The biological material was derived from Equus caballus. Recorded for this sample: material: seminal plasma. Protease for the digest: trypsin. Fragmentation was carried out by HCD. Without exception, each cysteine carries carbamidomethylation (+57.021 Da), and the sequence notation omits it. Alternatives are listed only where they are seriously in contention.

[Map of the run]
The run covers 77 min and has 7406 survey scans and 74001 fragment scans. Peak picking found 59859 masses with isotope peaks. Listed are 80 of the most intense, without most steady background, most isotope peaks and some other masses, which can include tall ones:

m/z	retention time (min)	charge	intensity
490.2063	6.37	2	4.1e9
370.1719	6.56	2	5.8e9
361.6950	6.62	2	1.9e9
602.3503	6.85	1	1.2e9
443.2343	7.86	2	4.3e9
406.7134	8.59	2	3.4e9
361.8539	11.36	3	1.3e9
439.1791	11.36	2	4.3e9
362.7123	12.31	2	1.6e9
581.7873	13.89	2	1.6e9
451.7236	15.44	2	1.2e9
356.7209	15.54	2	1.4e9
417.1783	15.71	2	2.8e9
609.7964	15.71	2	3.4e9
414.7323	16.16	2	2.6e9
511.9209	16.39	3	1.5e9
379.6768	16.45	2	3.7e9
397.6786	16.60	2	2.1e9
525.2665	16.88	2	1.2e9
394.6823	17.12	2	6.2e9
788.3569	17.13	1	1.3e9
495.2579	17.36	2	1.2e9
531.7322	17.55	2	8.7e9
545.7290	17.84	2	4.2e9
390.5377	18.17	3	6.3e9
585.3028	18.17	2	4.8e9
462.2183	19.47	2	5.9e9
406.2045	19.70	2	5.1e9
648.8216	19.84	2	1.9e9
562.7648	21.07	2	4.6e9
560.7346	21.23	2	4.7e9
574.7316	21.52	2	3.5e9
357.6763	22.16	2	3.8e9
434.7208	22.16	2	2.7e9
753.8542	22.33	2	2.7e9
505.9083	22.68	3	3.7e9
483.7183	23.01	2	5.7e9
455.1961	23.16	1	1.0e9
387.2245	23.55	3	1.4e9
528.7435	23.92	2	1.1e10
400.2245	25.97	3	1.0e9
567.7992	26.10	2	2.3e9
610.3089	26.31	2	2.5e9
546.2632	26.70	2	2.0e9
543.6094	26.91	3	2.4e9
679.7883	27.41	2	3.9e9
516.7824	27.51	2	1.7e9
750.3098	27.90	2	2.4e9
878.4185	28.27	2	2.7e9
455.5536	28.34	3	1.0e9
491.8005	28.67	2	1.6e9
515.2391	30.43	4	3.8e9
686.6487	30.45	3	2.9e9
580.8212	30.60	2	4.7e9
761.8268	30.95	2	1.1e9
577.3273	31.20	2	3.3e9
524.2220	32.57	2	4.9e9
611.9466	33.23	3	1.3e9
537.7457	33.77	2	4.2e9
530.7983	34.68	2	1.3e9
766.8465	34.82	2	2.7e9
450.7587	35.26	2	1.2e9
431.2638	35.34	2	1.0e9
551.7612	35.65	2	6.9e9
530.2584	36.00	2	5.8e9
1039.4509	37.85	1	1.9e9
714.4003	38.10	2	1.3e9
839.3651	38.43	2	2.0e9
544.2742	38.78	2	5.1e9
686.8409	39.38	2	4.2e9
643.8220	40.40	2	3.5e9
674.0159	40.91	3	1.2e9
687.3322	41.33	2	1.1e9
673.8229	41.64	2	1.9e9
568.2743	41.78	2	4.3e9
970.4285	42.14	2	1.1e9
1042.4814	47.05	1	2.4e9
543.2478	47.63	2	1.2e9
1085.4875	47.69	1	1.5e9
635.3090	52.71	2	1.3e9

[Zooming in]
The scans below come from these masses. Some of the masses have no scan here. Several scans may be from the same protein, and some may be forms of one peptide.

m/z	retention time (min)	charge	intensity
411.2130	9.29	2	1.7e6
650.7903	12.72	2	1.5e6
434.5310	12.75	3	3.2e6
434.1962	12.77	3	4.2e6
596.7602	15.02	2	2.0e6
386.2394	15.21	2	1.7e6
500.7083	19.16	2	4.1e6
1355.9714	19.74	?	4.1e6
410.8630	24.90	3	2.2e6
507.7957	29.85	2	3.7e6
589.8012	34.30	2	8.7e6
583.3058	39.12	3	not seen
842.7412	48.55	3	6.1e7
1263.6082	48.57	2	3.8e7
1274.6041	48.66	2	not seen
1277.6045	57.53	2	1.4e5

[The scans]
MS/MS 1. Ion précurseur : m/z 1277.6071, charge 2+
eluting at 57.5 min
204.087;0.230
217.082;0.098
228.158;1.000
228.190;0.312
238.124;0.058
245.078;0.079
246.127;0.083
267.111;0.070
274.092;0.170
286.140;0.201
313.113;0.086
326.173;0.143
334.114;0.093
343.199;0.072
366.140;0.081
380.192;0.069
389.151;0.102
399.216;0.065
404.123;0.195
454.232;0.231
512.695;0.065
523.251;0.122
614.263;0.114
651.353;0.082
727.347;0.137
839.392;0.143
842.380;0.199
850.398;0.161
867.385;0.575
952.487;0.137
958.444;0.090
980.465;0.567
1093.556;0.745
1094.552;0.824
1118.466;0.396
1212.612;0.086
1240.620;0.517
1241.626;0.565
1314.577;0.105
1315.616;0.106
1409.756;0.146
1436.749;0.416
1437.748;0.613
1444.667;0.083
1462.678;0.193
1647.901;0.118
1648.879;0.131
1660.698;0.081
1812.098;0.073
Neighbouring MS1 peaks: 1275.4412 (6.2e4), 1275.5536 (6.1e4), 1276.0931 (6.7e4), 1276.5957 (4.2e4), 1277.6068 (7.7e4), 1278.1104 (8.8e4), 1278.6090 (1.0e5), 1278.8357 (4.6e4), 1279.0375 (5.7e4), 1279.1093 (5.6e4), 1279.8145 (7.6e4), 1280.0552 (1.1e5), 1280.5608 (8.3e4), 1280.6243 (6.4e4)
What it could be:
  [Formyl]-SLGLTDDHIIFPVPIDQCIDEE (35%)
From: Lipocalin 2 (LCN2, A0A9L0SLH9), if the peptide is right
Fragment assignments: 1118.466 [y9], 1314.577 [y11], 286.140 [b3], 399.216 [b4], 867.385 [b8], 980.465 [b9], 1093.556 [b10], 1240.620 [b11], 1436.749 [b13], 839.392 [a8], 326.173 [internal-PID], 389.151 [internal-CID], 404.123 [internal-DQC], 454.232 [internal-PIDQ], 614.263 [internal-PIDQC], 727.347 [internal-PIDQCI], 1094.552 [b10 isotope], 1241.626 [b11 isotope], 1437.748 [b13 isotope]

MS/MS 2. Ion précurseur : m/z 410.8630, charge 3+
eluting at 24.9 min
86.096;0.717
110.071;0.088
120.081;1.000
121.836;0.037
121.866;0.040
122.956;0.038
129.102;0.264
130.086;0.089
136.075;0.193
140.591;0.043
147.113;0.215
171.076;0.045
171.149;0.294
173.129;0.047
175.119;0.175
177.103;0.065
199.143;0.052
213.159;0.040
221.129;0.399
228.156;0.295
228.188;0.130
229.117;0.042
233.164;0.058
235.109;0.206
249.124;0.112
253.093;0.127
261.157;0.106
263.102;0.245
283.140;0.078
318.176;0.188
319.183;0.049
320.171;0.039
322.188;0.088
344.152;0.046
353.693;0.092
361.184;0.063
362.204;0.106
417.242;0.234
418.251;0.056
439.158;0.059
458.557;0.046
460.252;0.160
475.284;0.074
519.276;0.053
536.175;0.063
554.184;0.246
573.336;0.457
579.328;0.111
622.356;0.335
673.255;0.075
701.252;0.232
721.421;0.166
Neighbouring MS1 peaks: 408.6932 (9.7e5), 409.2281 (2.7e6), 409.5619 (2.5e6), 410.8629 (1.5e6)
What it could be:
  DHGEDFLVGNK (99%)
From: Glutathione S-transferase (LOC100069318, A0A9L0RCJ2)
Fragment assignments: 147.113 [y1], 261.157 [y2], 318.176 [y3], 417.242 [y4], 253.093 [b2], 439.158 [b4], 554.184 [b5], 701.252 [b6], 129.102 [y1-H2O], 130.086 [y1-NH3], 536.175 [b5-H2O], 673.255 [a6], 213.159 [internal-LV], 235.109 [internal-DF-CO], 263.102 [internal-DF], 86.096 [imm L/I], 110.071 [imm H], 120.081 [imm F]

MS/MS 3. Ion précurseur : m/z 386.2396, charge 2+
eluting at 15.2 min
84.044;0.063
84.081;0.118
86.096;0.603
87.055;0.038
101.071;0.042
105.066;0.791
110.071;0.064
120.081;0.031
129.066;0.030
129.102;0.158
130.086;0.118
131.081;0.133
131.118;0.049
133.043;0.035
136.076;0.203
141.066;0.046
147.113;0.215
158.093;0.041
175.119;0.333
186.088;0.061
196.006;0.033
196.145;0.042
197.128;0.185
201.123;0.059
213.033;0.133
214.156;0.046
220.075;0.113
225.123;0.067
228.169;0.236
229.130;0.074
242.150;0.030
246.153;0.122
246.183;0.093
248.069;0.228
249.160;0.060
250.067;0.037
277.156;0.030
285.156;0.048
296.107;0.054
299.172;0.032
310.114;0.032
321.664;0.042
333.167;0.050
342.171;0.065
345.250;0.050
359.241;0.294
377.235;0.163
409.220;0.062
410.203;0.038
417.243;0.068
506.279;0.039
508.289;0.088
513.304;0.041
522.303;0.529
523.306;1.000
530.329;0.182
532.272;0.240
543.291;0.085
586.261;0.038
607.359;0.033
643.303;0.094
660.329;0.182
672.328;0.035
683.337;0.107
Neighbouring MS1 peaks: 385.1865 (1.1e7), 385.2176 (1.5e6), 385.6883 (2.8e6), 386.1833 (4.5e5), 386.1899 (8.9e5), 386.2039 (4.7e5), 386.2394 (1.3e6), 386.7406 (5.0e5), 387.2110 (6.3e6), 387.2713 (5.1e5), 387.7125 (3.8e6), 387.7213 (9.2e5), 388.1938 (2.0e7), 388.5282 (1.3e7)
What it could be:
  QLGQVVK (99%)
From: Mucin 5AC, oligomeric mucus/gel-forming (A0A9L0SP35)
Fragment assignments: 147.113 [y1], 246.183 [y2], 345.250 [y3], 530.329 [y5], 242.150 [b2], 299.172 [b3], 129.102 [y1-H2O], 130.086 [y1-NH3], 228.169 [y2-H2O], 513.304 [y5-NH3], 225.123 [b2-NH3], 409.220 [b4-H2O], 410.203 [b4-NH3], 508.289 [b5-H2O], 607.359 [b6-H2O], 101.071 [a1], 214.156 [a2], 377.235 [precursor-H2O++], 285.156 [internal-GQV], 84.044 [imm Q-NH3], 84.081 [imm K-NH3], 86.096 [imm L/I]

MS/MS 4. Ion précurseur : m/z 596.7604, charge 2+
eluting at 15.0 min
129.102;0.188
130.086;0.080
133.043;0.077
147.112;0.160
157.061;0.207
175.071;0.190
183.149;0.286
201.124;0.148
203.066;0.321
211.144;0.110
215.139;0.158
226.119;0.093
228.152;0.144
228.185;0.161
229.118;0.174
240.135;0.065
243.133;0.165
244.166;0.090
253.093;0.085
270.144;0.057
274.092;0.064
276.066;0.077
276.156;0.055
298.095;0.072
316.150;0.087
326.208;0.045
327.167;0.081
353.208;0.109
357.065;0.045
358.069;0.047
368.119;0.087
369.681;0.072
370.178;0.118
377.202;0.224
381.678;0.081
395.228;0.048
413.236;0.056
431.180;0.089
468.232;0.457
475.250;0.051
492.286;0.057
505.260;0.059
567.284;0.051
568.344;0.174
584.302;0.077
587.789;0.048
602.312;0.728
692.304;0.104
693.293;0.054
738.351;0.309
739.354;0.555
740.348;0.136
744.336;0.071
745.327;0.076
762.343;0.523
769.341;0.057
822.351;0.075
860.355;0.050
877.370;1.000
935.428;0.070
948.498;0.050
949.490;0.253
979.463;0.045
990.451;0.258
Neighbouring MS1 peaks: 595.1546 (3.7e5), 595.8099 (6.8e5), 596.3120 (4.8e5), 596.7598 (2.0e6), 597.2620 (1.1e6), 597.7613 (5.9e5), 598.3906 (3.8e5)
What it could be:
  SDIDCPQTEK (99%)
From: WAP four-disulfide core domain 8 (WFDC8, F6WMJ9)
Fragment assignments: 147.112 [y1], 276.156 [y2], 377.202 [y3], 505.260 [y4], 602.312 [y5], 762.343 [y6], 381.678 [y6++], 877.370 [y7], 990.451 [y8], 203.066 [b2], 316.150 [b3], 431.180 [b4], 129.102 [y1-H2O], 130.086 [y1-NH3], 584.302 [y5-H2O], 744.336 [y6-H2O], 745.327 [y6-NH3], 860.355 [y7-NH3], 175.071 [a2], 201.124 [internal-DI-CO], 226.119 [internal-PQ], 229.118 [internal-DI], 276.066 [internal-DC], 327.167 [internal-PQT], 133.043 [imm C(cam)]

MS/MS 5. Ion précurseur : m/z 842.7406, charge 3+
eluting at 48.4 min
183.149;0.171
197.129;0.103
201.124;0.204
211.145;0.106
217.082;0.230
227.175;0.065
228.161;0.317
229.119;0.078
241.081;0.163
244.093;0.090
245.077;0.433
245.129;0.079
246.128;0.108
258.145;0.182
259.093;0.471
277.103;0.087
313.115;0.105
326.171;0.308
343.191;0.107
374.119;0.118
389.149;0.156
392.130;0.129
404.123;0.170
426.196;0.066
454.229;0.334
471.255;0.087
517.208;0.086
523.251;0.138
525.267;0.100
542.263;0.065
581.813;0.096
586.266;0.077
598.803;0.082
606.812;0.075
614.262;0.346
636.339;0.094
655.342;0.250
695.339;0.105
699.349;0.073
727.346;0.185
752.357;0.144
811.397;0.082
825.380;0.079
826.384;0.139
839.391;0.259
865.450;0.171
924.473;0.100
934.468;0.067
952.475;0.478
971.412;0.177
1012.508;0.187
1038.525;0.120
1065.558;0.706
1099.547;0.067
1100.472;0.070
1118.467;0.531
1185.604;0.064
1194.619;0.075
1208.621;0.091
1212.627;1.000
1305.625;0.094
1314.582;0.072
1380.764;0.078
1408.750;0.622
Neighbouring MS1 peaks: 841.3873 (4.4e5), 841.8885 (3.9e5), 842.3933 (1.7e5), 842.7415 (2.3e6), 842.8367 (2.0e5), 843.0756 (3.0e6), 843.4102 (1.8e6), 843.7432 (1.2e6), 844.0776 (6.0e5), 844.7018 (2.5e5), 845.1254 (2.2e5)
What it could be:
  SLGLTDDHIIFPVPIDQCIDEE (90%)
From: Lipocalin 2 (LCN2, A0A9L0SLH9)
Fragment assignments: 277.103 [y2], 392.130 [y3], 1118.467 [y9], 1314.582 [y11], 201.124 [b2], 258.145 [b3], 839.391 [b8], 952.475 [b9], 1065.558 [b10], 1212.627 [b11], 606.812 [b11++], 655.342 [b12++], 1408.750 [b13], 259.093 [y2-H2O], 374.119 [y3-H2O], 934.468 [b9-H2O], 1194.619 [b11-H2O], 811.397 [a8], 924.473 [a9], 183.149 [internal-PI-CO], 197.129 [internal-PV], 211.145 [internal-PI], 217.082 [internal-TD], 227.175 [internal-II], 229.119 [internal-ID], 244.093 [internal-DQ], 245.077 [internal-DE], 245.129 [internal-FP], 326.171 [internal-PID], 389.149 [internal-CID], 404.123 [internal-DQC], 454.229 [internal-PIDQ], 517.208 [internal-IDQC], 614.262 [internal-PIDQC], 727.346 [internal-PIDQCI]

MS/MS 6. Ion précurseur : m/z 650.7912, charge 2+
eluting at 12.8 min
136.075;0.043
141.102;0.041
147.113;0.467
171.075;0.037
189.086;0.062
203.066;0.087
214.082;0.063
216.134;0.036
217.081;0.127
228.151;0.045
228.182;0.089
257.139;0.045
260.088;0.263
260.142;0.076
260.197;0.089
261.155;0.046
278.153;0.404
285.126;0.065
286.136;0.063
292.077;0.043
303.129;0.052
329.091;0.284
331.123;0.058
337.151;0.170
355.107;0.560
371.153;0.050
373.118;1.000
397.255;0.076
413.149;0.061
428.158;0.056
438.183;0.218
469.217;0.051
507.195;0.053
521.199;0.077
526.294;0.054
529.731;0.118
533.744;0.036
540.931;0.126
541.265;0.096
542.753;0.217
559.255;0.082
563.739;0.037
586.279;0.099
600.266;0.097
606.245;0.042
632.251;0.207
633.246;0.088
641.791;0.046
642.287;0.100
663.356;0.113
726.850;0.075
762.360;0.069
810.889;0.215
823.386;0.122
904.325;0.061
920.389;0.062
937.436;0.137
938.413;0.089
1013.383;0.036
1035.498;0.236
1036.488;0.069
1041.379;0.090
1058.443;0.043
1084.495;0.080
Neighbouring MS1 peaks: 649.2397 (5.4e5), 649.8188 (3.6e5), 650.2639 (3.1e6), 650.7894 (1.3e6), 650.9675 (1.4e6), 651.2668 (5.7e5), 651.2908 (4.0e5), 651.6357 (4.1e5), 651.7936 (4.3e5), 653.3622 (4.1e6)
What it could be:
  TDFNCHEHLK (99%)
From: WAP four-disulfide core domain 8 (WFDC8, F6WMJ9)
Fragment assignments: 147.113 [y1], 260.197 [y2], 397.255 [y3], 526.294 [y4], 663.356 [y5], 823.386 [y6], 937.436 [y7], 469.217 [y7++], 1084.495 [y8], 542.753 [y8++], 600.266 [y9++], 217.081 [b2], 904.325 [b7], 1041.379 [b8], 521.199 [b8++], 533.744 [y8-H2O++], 189.086 [a2], 1013.383 [a8], 641.791 [precursor-H2O++]

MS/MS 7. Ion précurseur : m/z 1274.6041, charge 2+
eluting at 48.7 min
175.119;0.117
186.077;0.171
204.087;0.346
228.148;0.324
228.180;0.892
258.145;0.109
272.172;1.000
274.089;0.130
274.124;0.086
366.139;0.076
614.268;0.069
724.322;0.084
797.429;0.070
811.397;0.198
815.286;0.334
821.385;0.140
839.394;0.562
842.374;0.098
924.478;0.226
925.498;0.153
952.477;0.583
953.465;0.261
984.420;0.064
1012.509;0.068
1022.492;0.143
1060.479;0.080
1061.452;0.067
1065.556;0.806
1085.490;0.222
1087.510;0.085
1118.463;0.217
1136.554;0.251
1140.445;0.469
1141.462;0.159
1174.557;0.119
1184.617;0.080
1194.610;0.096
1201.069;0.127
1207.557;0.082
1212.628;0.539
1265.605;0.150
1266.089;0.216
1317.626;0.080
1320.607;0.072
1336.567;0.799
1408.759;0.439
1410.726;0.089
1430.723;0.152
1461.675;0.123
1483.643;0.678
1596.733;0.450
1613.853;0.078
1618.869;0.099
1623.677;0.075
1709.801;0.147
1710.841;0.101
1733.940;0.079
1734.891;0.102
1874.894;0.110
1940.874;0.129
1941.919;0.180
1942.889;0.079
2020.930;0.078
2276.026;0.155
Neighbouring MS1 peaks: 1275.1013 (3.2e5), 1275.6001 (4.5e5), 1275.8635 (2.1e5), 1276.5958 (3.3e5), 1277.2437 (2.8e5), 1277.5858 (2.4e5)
Compared with scan 5, the neutral mass is about 21.99 Da heavier. Recurring here: that scan's b3, b8, b9, b10, b11 and b13. Shifted by that mass: scan 5's y9 to 1140.445, y11 to 1336.567.
What it could be:
  SLGLTDDHIIFPVPIDQCIDEE with a sodium ion in place of a proton (+21.982 Da); the site is not settled (90%)
From: Lipocalin 2 (LCN2, A0A9L0SLH9)
Fragment assignments: 815.286 [y6], 1140.445 [y9], 1336.567 [y11], 1483.643 [y12], 1596.733 [y13], 1709.801 [y14], 1174.557 [y20++], 258.145 [b3], 839.394 [b8], 952.477 [b9], 1065.556 [b10], 1212.628 [b11], 1408.759 [b13], 1618.869 [b15], 1733.940 [b16], 1136.554 [b20++], 1201.069 [b21++], 821.385 [b8-H2O], 1194.610 [b11-H2O], 811.397 [a8], 924.478 [a9], 1265.605 [precursor-H2O++], 1266.089 [precursor-NH3++], 274.124 [internal-CI]

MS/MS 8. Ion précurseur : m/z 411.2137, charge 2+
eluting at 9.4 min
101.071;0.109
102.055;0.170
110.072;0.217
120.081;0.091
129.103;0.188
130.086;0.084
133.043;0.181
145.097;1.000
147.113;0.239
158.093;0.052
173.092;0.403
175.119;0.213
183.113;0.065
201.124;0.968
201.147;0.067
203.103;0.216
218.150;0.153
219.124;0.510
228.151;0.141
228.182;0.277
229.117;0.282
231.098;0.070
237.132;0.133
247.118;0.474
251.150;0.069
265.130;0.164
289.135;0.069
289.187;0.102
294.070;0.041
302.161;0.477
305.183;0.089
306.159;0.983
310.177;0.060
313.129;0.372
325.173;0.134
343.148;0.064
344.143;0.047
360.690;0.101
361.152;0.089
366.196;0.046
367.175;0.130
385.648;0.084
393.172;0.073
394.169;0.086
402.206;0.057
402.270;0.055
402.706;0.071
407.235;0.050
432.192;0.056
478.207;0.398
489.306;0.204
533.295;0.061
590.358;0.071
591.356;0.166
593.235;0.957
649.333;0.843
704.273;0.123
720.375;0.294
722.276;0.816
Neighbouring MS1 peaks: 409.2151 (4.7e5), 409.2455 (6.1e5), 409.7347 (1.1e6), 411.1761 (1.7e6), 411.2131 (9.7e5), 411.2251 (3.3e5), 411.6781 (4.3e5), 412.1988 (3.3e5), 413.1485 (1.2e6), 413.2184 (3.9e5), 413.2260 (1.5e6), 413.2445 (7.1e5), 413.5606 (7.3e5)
What it could be:
  TACSLAAK (99%)
From: WAP four-disulfide core domain 8 (WFDC8, F6WMJ9)
Fragment assignments: 147.113 [y1], 218.150 [y2], 289.187 [y3], 402.270 [y4], 489.306 [y5], 649.333 [y6], 325.173 [y6++], 720.375 [y7], 360.690 [y7++], 173.092 [b2], 129.103 [y1-H2O], 130.086 [y1-NH3], 201.124 [y2-NH3], 145.097 [a2], 402.206 [precursor-H2O++], 402.706 [precursor-NH3++], 361.152 [internal-CSL], 432.192 [internal-ACSL], 133.043 [imm C(cam)]

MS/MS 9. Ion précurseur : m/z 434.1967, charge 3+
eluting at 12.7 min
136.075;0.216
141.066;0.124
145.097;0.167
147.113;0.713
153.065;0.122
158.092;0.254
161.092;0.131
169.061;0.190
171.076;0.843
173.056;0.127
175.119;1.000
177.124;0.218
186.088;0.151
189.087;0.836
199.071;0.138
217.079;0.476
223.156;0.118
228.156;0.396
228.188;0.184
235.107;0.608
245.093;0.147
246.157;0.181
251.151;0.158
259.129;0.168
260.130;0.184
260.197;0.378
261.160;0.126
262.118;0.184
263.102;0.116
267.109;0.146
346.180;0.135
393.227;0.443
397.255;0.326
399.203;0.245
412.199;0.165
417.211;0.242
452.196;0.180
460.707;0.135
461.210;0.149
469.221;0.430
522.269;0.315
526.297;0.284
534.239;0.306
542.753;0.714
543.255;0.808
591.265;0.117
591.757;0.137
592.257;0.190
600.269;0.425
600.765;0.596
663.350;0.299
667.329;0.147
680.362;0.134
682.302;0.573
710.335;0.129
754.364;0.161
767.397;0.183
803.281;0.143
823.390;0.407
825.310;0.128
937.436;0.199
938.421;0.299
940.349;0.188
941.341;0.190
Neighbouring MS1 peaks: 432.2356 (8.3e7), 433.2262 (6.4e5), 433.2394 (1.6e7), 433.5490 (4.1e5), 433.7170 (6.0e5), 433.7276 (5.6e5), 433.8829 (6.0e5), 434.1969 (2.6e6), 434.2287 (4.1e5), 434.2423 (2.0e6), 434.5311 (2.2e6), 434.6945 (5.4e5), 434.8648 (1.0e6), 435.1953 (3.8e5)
Same neutral mass as scan 6, at another charge and at about the same time. Recurring here: scan 6's y3, y4, y5, y6, y7, y7++, y8++ and y9++.
What it could be:
  TDFNCHEHLK (99%)
From: WAP four-disulfide core domain 8 (WFDC8, F6WMJ9)
Fragment assignments: 147.113 [y1], 260.197 [y2], 397.255 [y3], 526.297 [y4], 663.350 [y5], 823.390 [y6], 412.199 [y6++], 937.436 [y7], 469.221 [y7++], 542.753 [y8++], 600.269 [y9++], 217.079 [b2], 460.707 [y7-NH3++], 534.239 [y8-NH3++], 591.265 [y9-H2O++], 591.757 [y9-NH3++], 199.071 [b2-H2O], 189.087 [a2], 461.210 [y7-NH3++ isotope], 543.255 [y8++ isotope], 592.257 [y9-NH3++ isotope], 600.765 [y9++ isotope]

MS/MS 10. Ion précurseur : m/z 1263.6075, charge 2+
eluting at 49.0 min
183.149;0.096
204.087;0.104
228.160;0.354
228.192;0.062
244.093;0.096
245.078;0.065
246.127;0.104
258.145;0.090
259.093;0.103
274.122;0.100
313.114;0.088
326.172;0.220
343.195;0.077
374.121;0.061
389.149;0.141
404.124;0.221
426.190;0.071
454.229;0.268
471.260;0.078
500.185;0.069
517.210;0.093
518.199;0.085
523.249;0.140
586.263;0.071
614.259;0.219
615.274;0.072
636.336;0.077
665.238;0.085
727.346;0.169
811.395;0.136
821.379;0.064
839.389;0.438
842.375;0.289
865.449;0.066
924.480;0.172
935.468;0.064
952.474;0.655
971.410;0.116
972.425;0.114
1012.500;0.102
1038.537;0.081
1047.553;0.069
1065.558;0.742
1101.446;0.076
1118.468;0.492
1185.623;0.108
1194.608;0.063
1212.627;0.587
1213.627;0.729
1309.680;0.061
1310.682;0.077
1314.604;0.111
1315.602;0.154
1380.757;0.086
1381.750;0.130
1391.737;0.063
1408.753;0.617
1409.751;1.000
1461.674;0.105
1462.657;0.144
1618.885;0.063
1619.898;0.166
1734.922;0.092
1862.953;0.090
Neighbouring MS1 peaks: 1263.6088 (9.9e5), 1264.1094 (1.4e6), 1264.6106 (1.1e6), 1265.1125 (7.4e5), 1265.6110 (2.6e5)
The same neutral mass as scan 5, at another charge. Recurring here: that scan's b3, b8, b9, b10, b11, b13 and y9.
What it could be:
  SLGLTDDHIIFPVPIDQCIDEE (90%)
From: Lipocalin 2 (LCN2, A0A9L0SLH9)
Fragment assignments: 1118.468 [y9], 258.145 [b3], 839.389 [b8], 952.474 [b9], 1065.558 [b10], 1212.627 [b11], 1309.680 [b12], 1408.753 [b13], 1618.885 [b15], 259.093 [y2-H2O], 374.121 [y3-H2O], 1101.446 [y9-NH3], 821.379 [b8-H2O], 1047.553 [b10-H2O], 1194.608 [b11-H2O], 811.395 [a8], 924.480 [a9], 1380.757 [a13], 326.172 [internal-PID], 389.149 [internal-CID], 404.124 [internal-DQC], 454.229 [internal-PIDQ], 517.210 [internal-IDQC], 614.259 [internal-PIDQC], 727.346 [internal-PIDQCI], 1213.627 [b11 isotope], 1310.682 [b12 isotope], 1381.750 [a13 isotope], 1409.751 [b13 isotope]

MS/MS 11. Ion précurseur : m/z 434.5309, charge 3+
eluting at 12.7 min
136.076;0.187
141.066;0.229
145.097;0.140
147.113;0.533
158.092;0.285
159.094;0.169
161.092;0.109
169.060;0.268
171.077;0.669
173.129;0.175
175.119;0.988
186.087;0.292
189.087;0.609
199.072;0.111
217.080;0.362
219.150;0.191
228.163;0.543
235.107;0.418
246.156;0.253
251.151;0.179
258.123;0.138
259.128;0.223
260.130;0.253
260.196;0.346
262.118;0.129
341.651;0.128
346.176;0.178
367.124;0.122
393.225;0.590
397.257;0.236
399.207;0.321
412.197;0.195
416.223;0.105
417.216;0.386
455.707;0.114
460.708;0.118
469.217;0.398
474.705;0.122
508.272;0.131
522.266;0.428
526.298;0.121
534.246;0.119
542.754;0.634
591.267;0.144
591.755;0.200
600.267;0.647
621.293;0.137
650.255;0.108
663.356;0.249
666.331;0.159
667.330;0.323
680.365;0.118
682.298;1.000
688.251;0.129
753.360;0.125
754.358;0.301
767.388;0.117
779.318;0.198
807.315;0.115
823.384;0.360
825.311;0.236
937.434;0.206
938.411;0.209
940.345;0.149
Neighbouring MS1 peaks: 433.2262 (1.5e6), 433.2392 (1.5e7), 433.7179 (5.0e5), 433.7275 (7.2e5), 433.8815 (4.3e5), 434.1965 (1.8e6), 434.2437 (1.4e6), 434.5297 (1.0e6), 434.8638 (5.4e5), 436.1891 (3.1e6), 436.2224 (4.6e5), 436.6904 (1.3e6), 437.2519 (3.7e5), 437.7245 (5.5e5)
What it could be:
  TDFNCHEHLK picked at isotope +1 (99%)
From: WAP four-disulfide core domain 8 (WFDC8, F6WMJ9)
Fragment assignments: 147.113 [y1], 260.196 [y2], 397.257 [y3], 526.298 [y4], 663.356 [y5], 823.384 [y6], 412.197 [y6++], 937.434 [y7], 469.217 [y7++], 542.754 [y8++], 600.267 [y9++], 217.080 [b2], 460.708 [y7-NH3++], 534.246 [y8-NH3++], 591.267 [y9-H2O++], 591.755 [y9-NH3++], 199.072 [b2-H2O], 189.087 [a2]

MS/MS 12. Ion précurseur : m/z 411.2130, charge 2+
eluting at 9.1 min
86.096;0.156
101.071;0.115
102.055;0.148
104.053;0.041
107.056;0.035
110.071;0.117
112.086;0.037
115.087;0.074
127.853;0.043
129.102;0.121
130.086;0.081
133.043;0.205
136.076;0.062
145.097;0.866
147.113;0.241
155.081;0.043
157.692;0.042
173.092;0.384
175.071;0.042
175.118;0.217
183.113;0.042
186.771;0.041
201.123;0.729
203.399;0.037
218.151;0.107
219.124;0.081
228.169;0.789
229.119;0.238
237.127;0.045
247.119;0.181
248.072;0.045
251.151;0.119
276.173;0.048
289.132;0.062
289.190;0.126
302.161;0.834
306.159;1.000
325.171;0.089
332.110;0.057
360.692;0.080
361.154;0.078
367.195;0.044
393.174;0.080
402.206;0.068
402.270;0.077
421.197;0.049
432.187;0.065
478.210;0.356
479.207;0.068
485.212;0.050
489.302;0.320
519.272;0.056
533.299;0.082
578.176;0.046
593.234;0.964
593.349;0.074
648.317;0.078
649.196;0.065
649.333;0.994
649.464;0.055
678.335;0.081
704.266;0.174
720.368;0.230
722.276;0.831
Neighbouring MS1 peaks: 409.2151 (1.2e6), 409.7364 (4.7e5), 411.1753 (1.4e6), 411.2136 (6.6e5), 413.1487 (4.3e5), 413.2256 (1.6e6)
Same precursor as scan 8 and at about the same time. The peaks in common include scan 8's y2, y3, y4, y5, y6, y6++, y7 and y7++.
What it could be:
  TACSLAAK (99%)
From: WAP four-disulfide core domain 8 (WFDC8, F6WMJ9)
Fragment assignments: 147.113 [y1], 218.151 [y2], 289.190 [y3], 402.270 [y4], 489.302 [y5], 649.333 [y6], 325.171 [y6++], 720.368 [y7], 360.692 [y7++], 173.092 [b2], 129.102 [y1-H2O], 130.086 [y1-NH3], 201.123 [y2-NH3], 155.081 [b2-H2O], 145.097 [a2], 402.206 [precursor-H2O++], 361.154 [internal-CSL], 86.096 [imm L/I], 133.043 [imm C(cam)]

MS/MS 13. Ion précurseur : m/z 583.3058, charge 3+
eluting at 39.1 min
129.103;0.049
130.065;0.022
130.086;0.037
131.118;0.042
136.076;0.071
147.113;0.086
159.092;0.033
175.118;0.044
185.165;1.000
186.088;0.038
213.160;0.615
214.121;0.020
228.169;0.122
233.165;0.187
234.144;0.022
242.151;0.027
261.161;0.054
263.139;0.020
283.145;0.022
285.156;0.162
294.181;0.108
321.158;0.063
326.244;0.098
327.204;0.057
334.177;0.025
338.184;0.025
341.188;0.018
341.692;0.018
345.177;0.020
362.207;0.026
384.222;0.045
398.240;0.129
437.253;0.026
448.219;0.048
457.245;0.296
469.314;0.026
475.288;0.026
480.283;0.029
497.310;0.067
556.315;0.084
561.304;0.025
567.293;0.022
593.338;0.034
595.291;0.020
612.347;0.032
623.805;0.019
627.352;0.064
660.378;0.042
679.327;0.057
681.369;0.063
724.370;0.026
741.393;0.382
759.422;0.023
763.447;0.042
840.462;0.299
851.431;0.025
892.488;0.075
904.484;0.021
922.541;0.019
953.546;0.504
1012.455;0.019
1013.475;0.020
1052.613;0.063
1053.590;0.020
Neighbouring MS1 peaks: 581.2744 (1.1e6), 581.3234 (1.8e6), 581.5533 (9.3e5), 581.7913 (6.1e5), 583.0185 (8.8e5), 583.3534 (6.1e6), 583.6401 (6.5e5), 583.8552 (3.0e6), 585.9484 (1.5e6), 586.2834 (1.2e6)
What it could be:
  FILQDDGSLFHIQSK (99%)
From: Polypeptide N-acetylgalactosaminyltransferase (GALNT12, A0A3Q2KSR4)
Fragment assignments: 147.113 [y1], 234.144 [y2], 362.207 [y3], 475.288 [y4], 612.347 [y5], 759.422 [y6], 623.805 [y11++], 261.161 [b2], 129.103 [y1-H2O], 130.086 [y1-NH3], 345.177 [y3-NH3], 741.393 [y6-H2O], 679.327 [y12-NH3++], 233.165 [a2]
Probable second peptide in the scan: LVLVNAVYFK, charge 2, m/z 583.35; its peaks: 213.160 [b2], 294.181 [y2], 326.244 [b3], 457.245 [y3], 556.315 [y4], 627.352 [y5], 840.462 [y7], 953.546 [y8], 1052.613 [y9]

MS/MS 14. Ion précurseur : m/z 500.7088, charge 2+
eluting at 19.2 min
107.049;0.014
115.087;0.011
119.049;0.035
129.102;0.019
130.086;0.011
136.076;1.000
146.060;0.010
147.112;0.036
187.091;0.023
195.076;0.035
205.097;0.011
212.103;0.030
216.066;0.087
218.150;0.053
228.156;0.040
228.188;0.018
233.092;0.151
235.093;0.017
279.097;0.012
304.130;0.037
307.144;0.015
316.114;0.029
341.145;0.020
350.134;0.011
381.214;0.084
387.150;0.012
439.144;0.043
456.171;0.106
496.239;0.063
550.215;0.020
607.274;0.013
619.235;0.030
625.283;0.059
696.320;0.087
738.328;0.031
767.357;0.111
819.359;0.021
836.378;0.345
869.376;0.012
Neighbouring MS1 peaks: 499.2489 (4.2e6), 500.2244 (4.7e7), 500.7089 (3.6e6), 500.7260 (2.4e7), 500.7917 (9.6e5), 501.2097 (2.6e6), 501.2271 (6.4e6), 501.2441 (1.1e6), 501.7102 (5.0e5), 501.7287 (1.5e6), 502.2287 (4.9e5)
What it could be:
  MMCSALCK (90%)
From: WAP four-disulfide core domain 8 (WFDC8, F6WMJ9)
Fragment assignments: 147.112 [y1], 307.144 [y2], 738.328 [y6], 869.376 [y7], 129.102 [y1-H2O], 130.086 [y1-NH3], 235.093 [a2]

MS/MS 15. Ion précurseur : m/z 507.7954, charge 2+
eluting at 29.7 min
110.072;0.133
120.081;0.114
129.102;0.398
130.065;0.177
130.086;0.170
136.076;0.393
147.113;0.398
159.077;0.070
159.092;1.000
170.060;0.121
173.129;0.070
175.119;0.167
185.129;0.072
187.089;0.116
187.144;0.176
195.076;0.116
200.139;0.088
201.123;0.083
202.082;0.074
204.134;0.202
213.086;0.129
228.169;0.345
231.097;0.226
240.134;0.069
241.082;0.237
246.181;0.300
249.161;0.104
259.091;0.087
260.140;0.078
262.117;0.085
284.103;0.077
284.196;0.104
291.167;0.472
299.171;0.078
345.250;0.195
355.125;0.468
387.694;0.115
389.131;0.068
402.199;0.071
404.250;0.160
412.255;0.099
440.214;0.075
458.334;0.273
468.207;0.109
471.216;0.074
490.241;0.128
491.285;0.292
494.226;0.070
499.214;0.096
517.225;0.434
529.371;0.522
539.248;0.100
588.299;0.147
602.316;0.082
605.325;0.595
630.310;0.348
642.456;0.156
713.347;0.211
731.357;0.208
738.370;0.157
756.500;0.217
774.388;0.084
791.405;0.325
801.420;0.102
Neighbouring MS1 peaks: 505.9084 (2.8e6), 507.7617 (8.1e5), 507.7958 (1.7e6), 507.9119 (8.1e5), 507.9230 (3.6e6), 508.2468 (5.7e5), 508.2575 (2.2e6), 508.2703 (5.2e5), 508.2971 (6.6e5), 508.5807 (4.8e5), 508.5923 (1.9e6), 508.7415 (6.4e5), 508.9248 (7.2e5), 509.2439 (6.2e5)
What it could be:
  EENLALVVK (99%)
From: Glutathione S-transferase (LOC100069318, A0A9L0RCJ2)
Fragment assignments: 147.113 [y1], 246.181 [y2], 345.250 [y3], 458.334 [y4], 529.371 [y5], 642.456 [y6], 756.500 [y7], 259.091 [b2], 129.102 [y1-H2O], 130.086 [y1-NH3], 228.169 [y2-H2O], 241.082 [b2-H2O], 355.125 [b3-H2O], 468.207 [b4-H2O], 539.248 [b5-H2O], 231.097 [a2], 284.196 [internal-ALV], 299.171 [internal-NLA], 412.255 [internal-NLAL]
Probable second peptide in the scan: KSDADLTWNSLSGK, charge 3, m/z 507.92; its peaks: 204.134 [y2], 291.167 [y3], 402.199 [b4], 404.250 [y4], 491.285 [y5], 517.225 [b5], 605.325 [y6], 630.310 [b6], 731.357 [b7], 791.405 [y7]

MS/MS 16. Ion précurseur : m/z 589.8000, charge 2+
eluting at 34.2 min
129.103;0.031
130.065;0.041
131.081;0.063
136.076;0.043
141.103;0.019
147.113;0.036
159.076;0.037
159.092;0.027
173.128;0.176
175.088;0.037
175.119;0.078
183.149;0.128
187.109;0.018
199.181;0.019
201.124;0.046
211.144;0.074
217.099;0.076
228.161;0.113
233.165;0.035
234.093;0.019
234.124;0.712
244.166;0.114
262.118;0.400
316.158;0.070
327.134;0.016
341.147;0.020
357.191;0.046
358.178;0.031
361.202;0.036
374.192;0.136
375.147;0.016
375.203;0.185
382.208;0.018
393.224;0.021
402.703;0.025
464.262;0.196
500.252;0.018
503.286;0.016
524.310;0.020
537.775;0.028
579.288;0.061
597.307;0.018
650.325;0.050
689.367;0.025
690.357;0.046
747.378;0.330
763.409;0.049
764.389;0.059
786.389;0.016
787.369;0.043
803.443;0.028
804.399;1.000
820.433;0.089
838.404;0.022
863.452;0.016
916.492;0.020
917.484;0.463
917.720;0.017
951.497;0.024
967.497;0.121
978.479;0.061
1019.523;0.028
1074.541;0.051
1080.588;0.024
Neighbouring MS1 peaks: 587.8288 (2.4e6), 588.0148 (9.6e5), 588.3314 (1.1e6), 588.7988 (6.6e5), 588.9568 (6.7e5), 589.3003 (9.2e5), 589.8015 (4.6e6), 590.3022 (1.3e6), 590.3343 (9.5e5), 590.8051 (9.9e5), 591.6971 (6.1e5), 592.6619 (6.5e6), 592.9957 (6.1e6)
What it could be:
  NFIGPADAAFR (99%)
From: Hemopexin (HPX, F6X1I8)
Fragment assignments: 175.119 [y1], 393.224 [y3], 464.262 [y4], 579.288 [y5], 650.325 [y6], 747.378 [y7], 374.192 [y7++], 804.399 [y8], 402.703 [y8++], 917.484 [y9], 262.118 [b2], 375.203 [b3], 787.369 [y8-NH3], 357.191 [b3-H2O], 358.178 [b3-NH3], 234.124 [a2], 341.147 [internal-GPAD]

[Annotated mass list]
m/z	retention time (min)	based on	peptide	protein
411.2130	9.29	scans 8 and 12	TACSLAAK	WFDC8
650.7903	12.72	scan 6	TDFNCHEHLK	WFDC8
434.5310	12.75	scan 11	TDFNCHEHLK picked at isotope +1	WFDC8
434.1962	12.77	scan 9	TDFNCHEHLK	WFDC8
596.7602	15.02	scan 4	SDIDCPQTEK	WFDC8
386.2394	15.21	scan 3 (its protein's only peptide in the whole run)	QLGQVVK	Mucin 5AC, oligomeric mucus/gel-forming (A0A9L0SP35) (rests on one peptide)
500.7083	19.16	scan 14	MMCSALCK	WFDC8
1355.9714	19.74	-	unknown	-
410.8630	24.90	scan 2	DHGEDFLVGNK	Glutathione S-transferase (A0A9L0RCJ2)
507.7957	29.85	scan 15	EENLALVVK	Glutathione S-transferase (A0A9L0RCJ2)
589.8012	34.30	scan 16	NFIGPADAAFR	HPX
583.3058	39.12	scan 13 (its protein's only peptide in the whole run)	FILQDDGSLFHIQSK	GALNT12 (rests on one peptide)
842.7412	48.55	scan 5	SLGLTDDHIIFPVPIDQCIDEE	LCN2
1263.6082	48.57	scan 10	SLGLTDDHIIFPVPIDQCIDEE	LCN2
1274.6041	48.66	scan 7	SLGLTDDHIIFPVPIDQCIDEE + a sodium ion in place of a proton (+21.982 Da) (site open)	LCN2
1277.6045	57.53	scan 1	[Formyl]-SLGLTDDHIIFPVPIDQCIDEE (only a guess)	LCN2, if the peptide is right

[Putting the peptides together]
- Scans 2 and 15: 2 peptides of Glutathione S-transferase (LOC100069318, A0A9L0RCJ2). These scans cover residues 118-126 and 142-152 of its 222 residues.
- Scans 4, 6, 8, 9, 11, 12 and 14: 4 peptides of WAP four-disulfide core domain 8 (WFDC8, F6WMJ9). These scans cover residues 67-76, 142-149 and 162-179 of its 240 residues.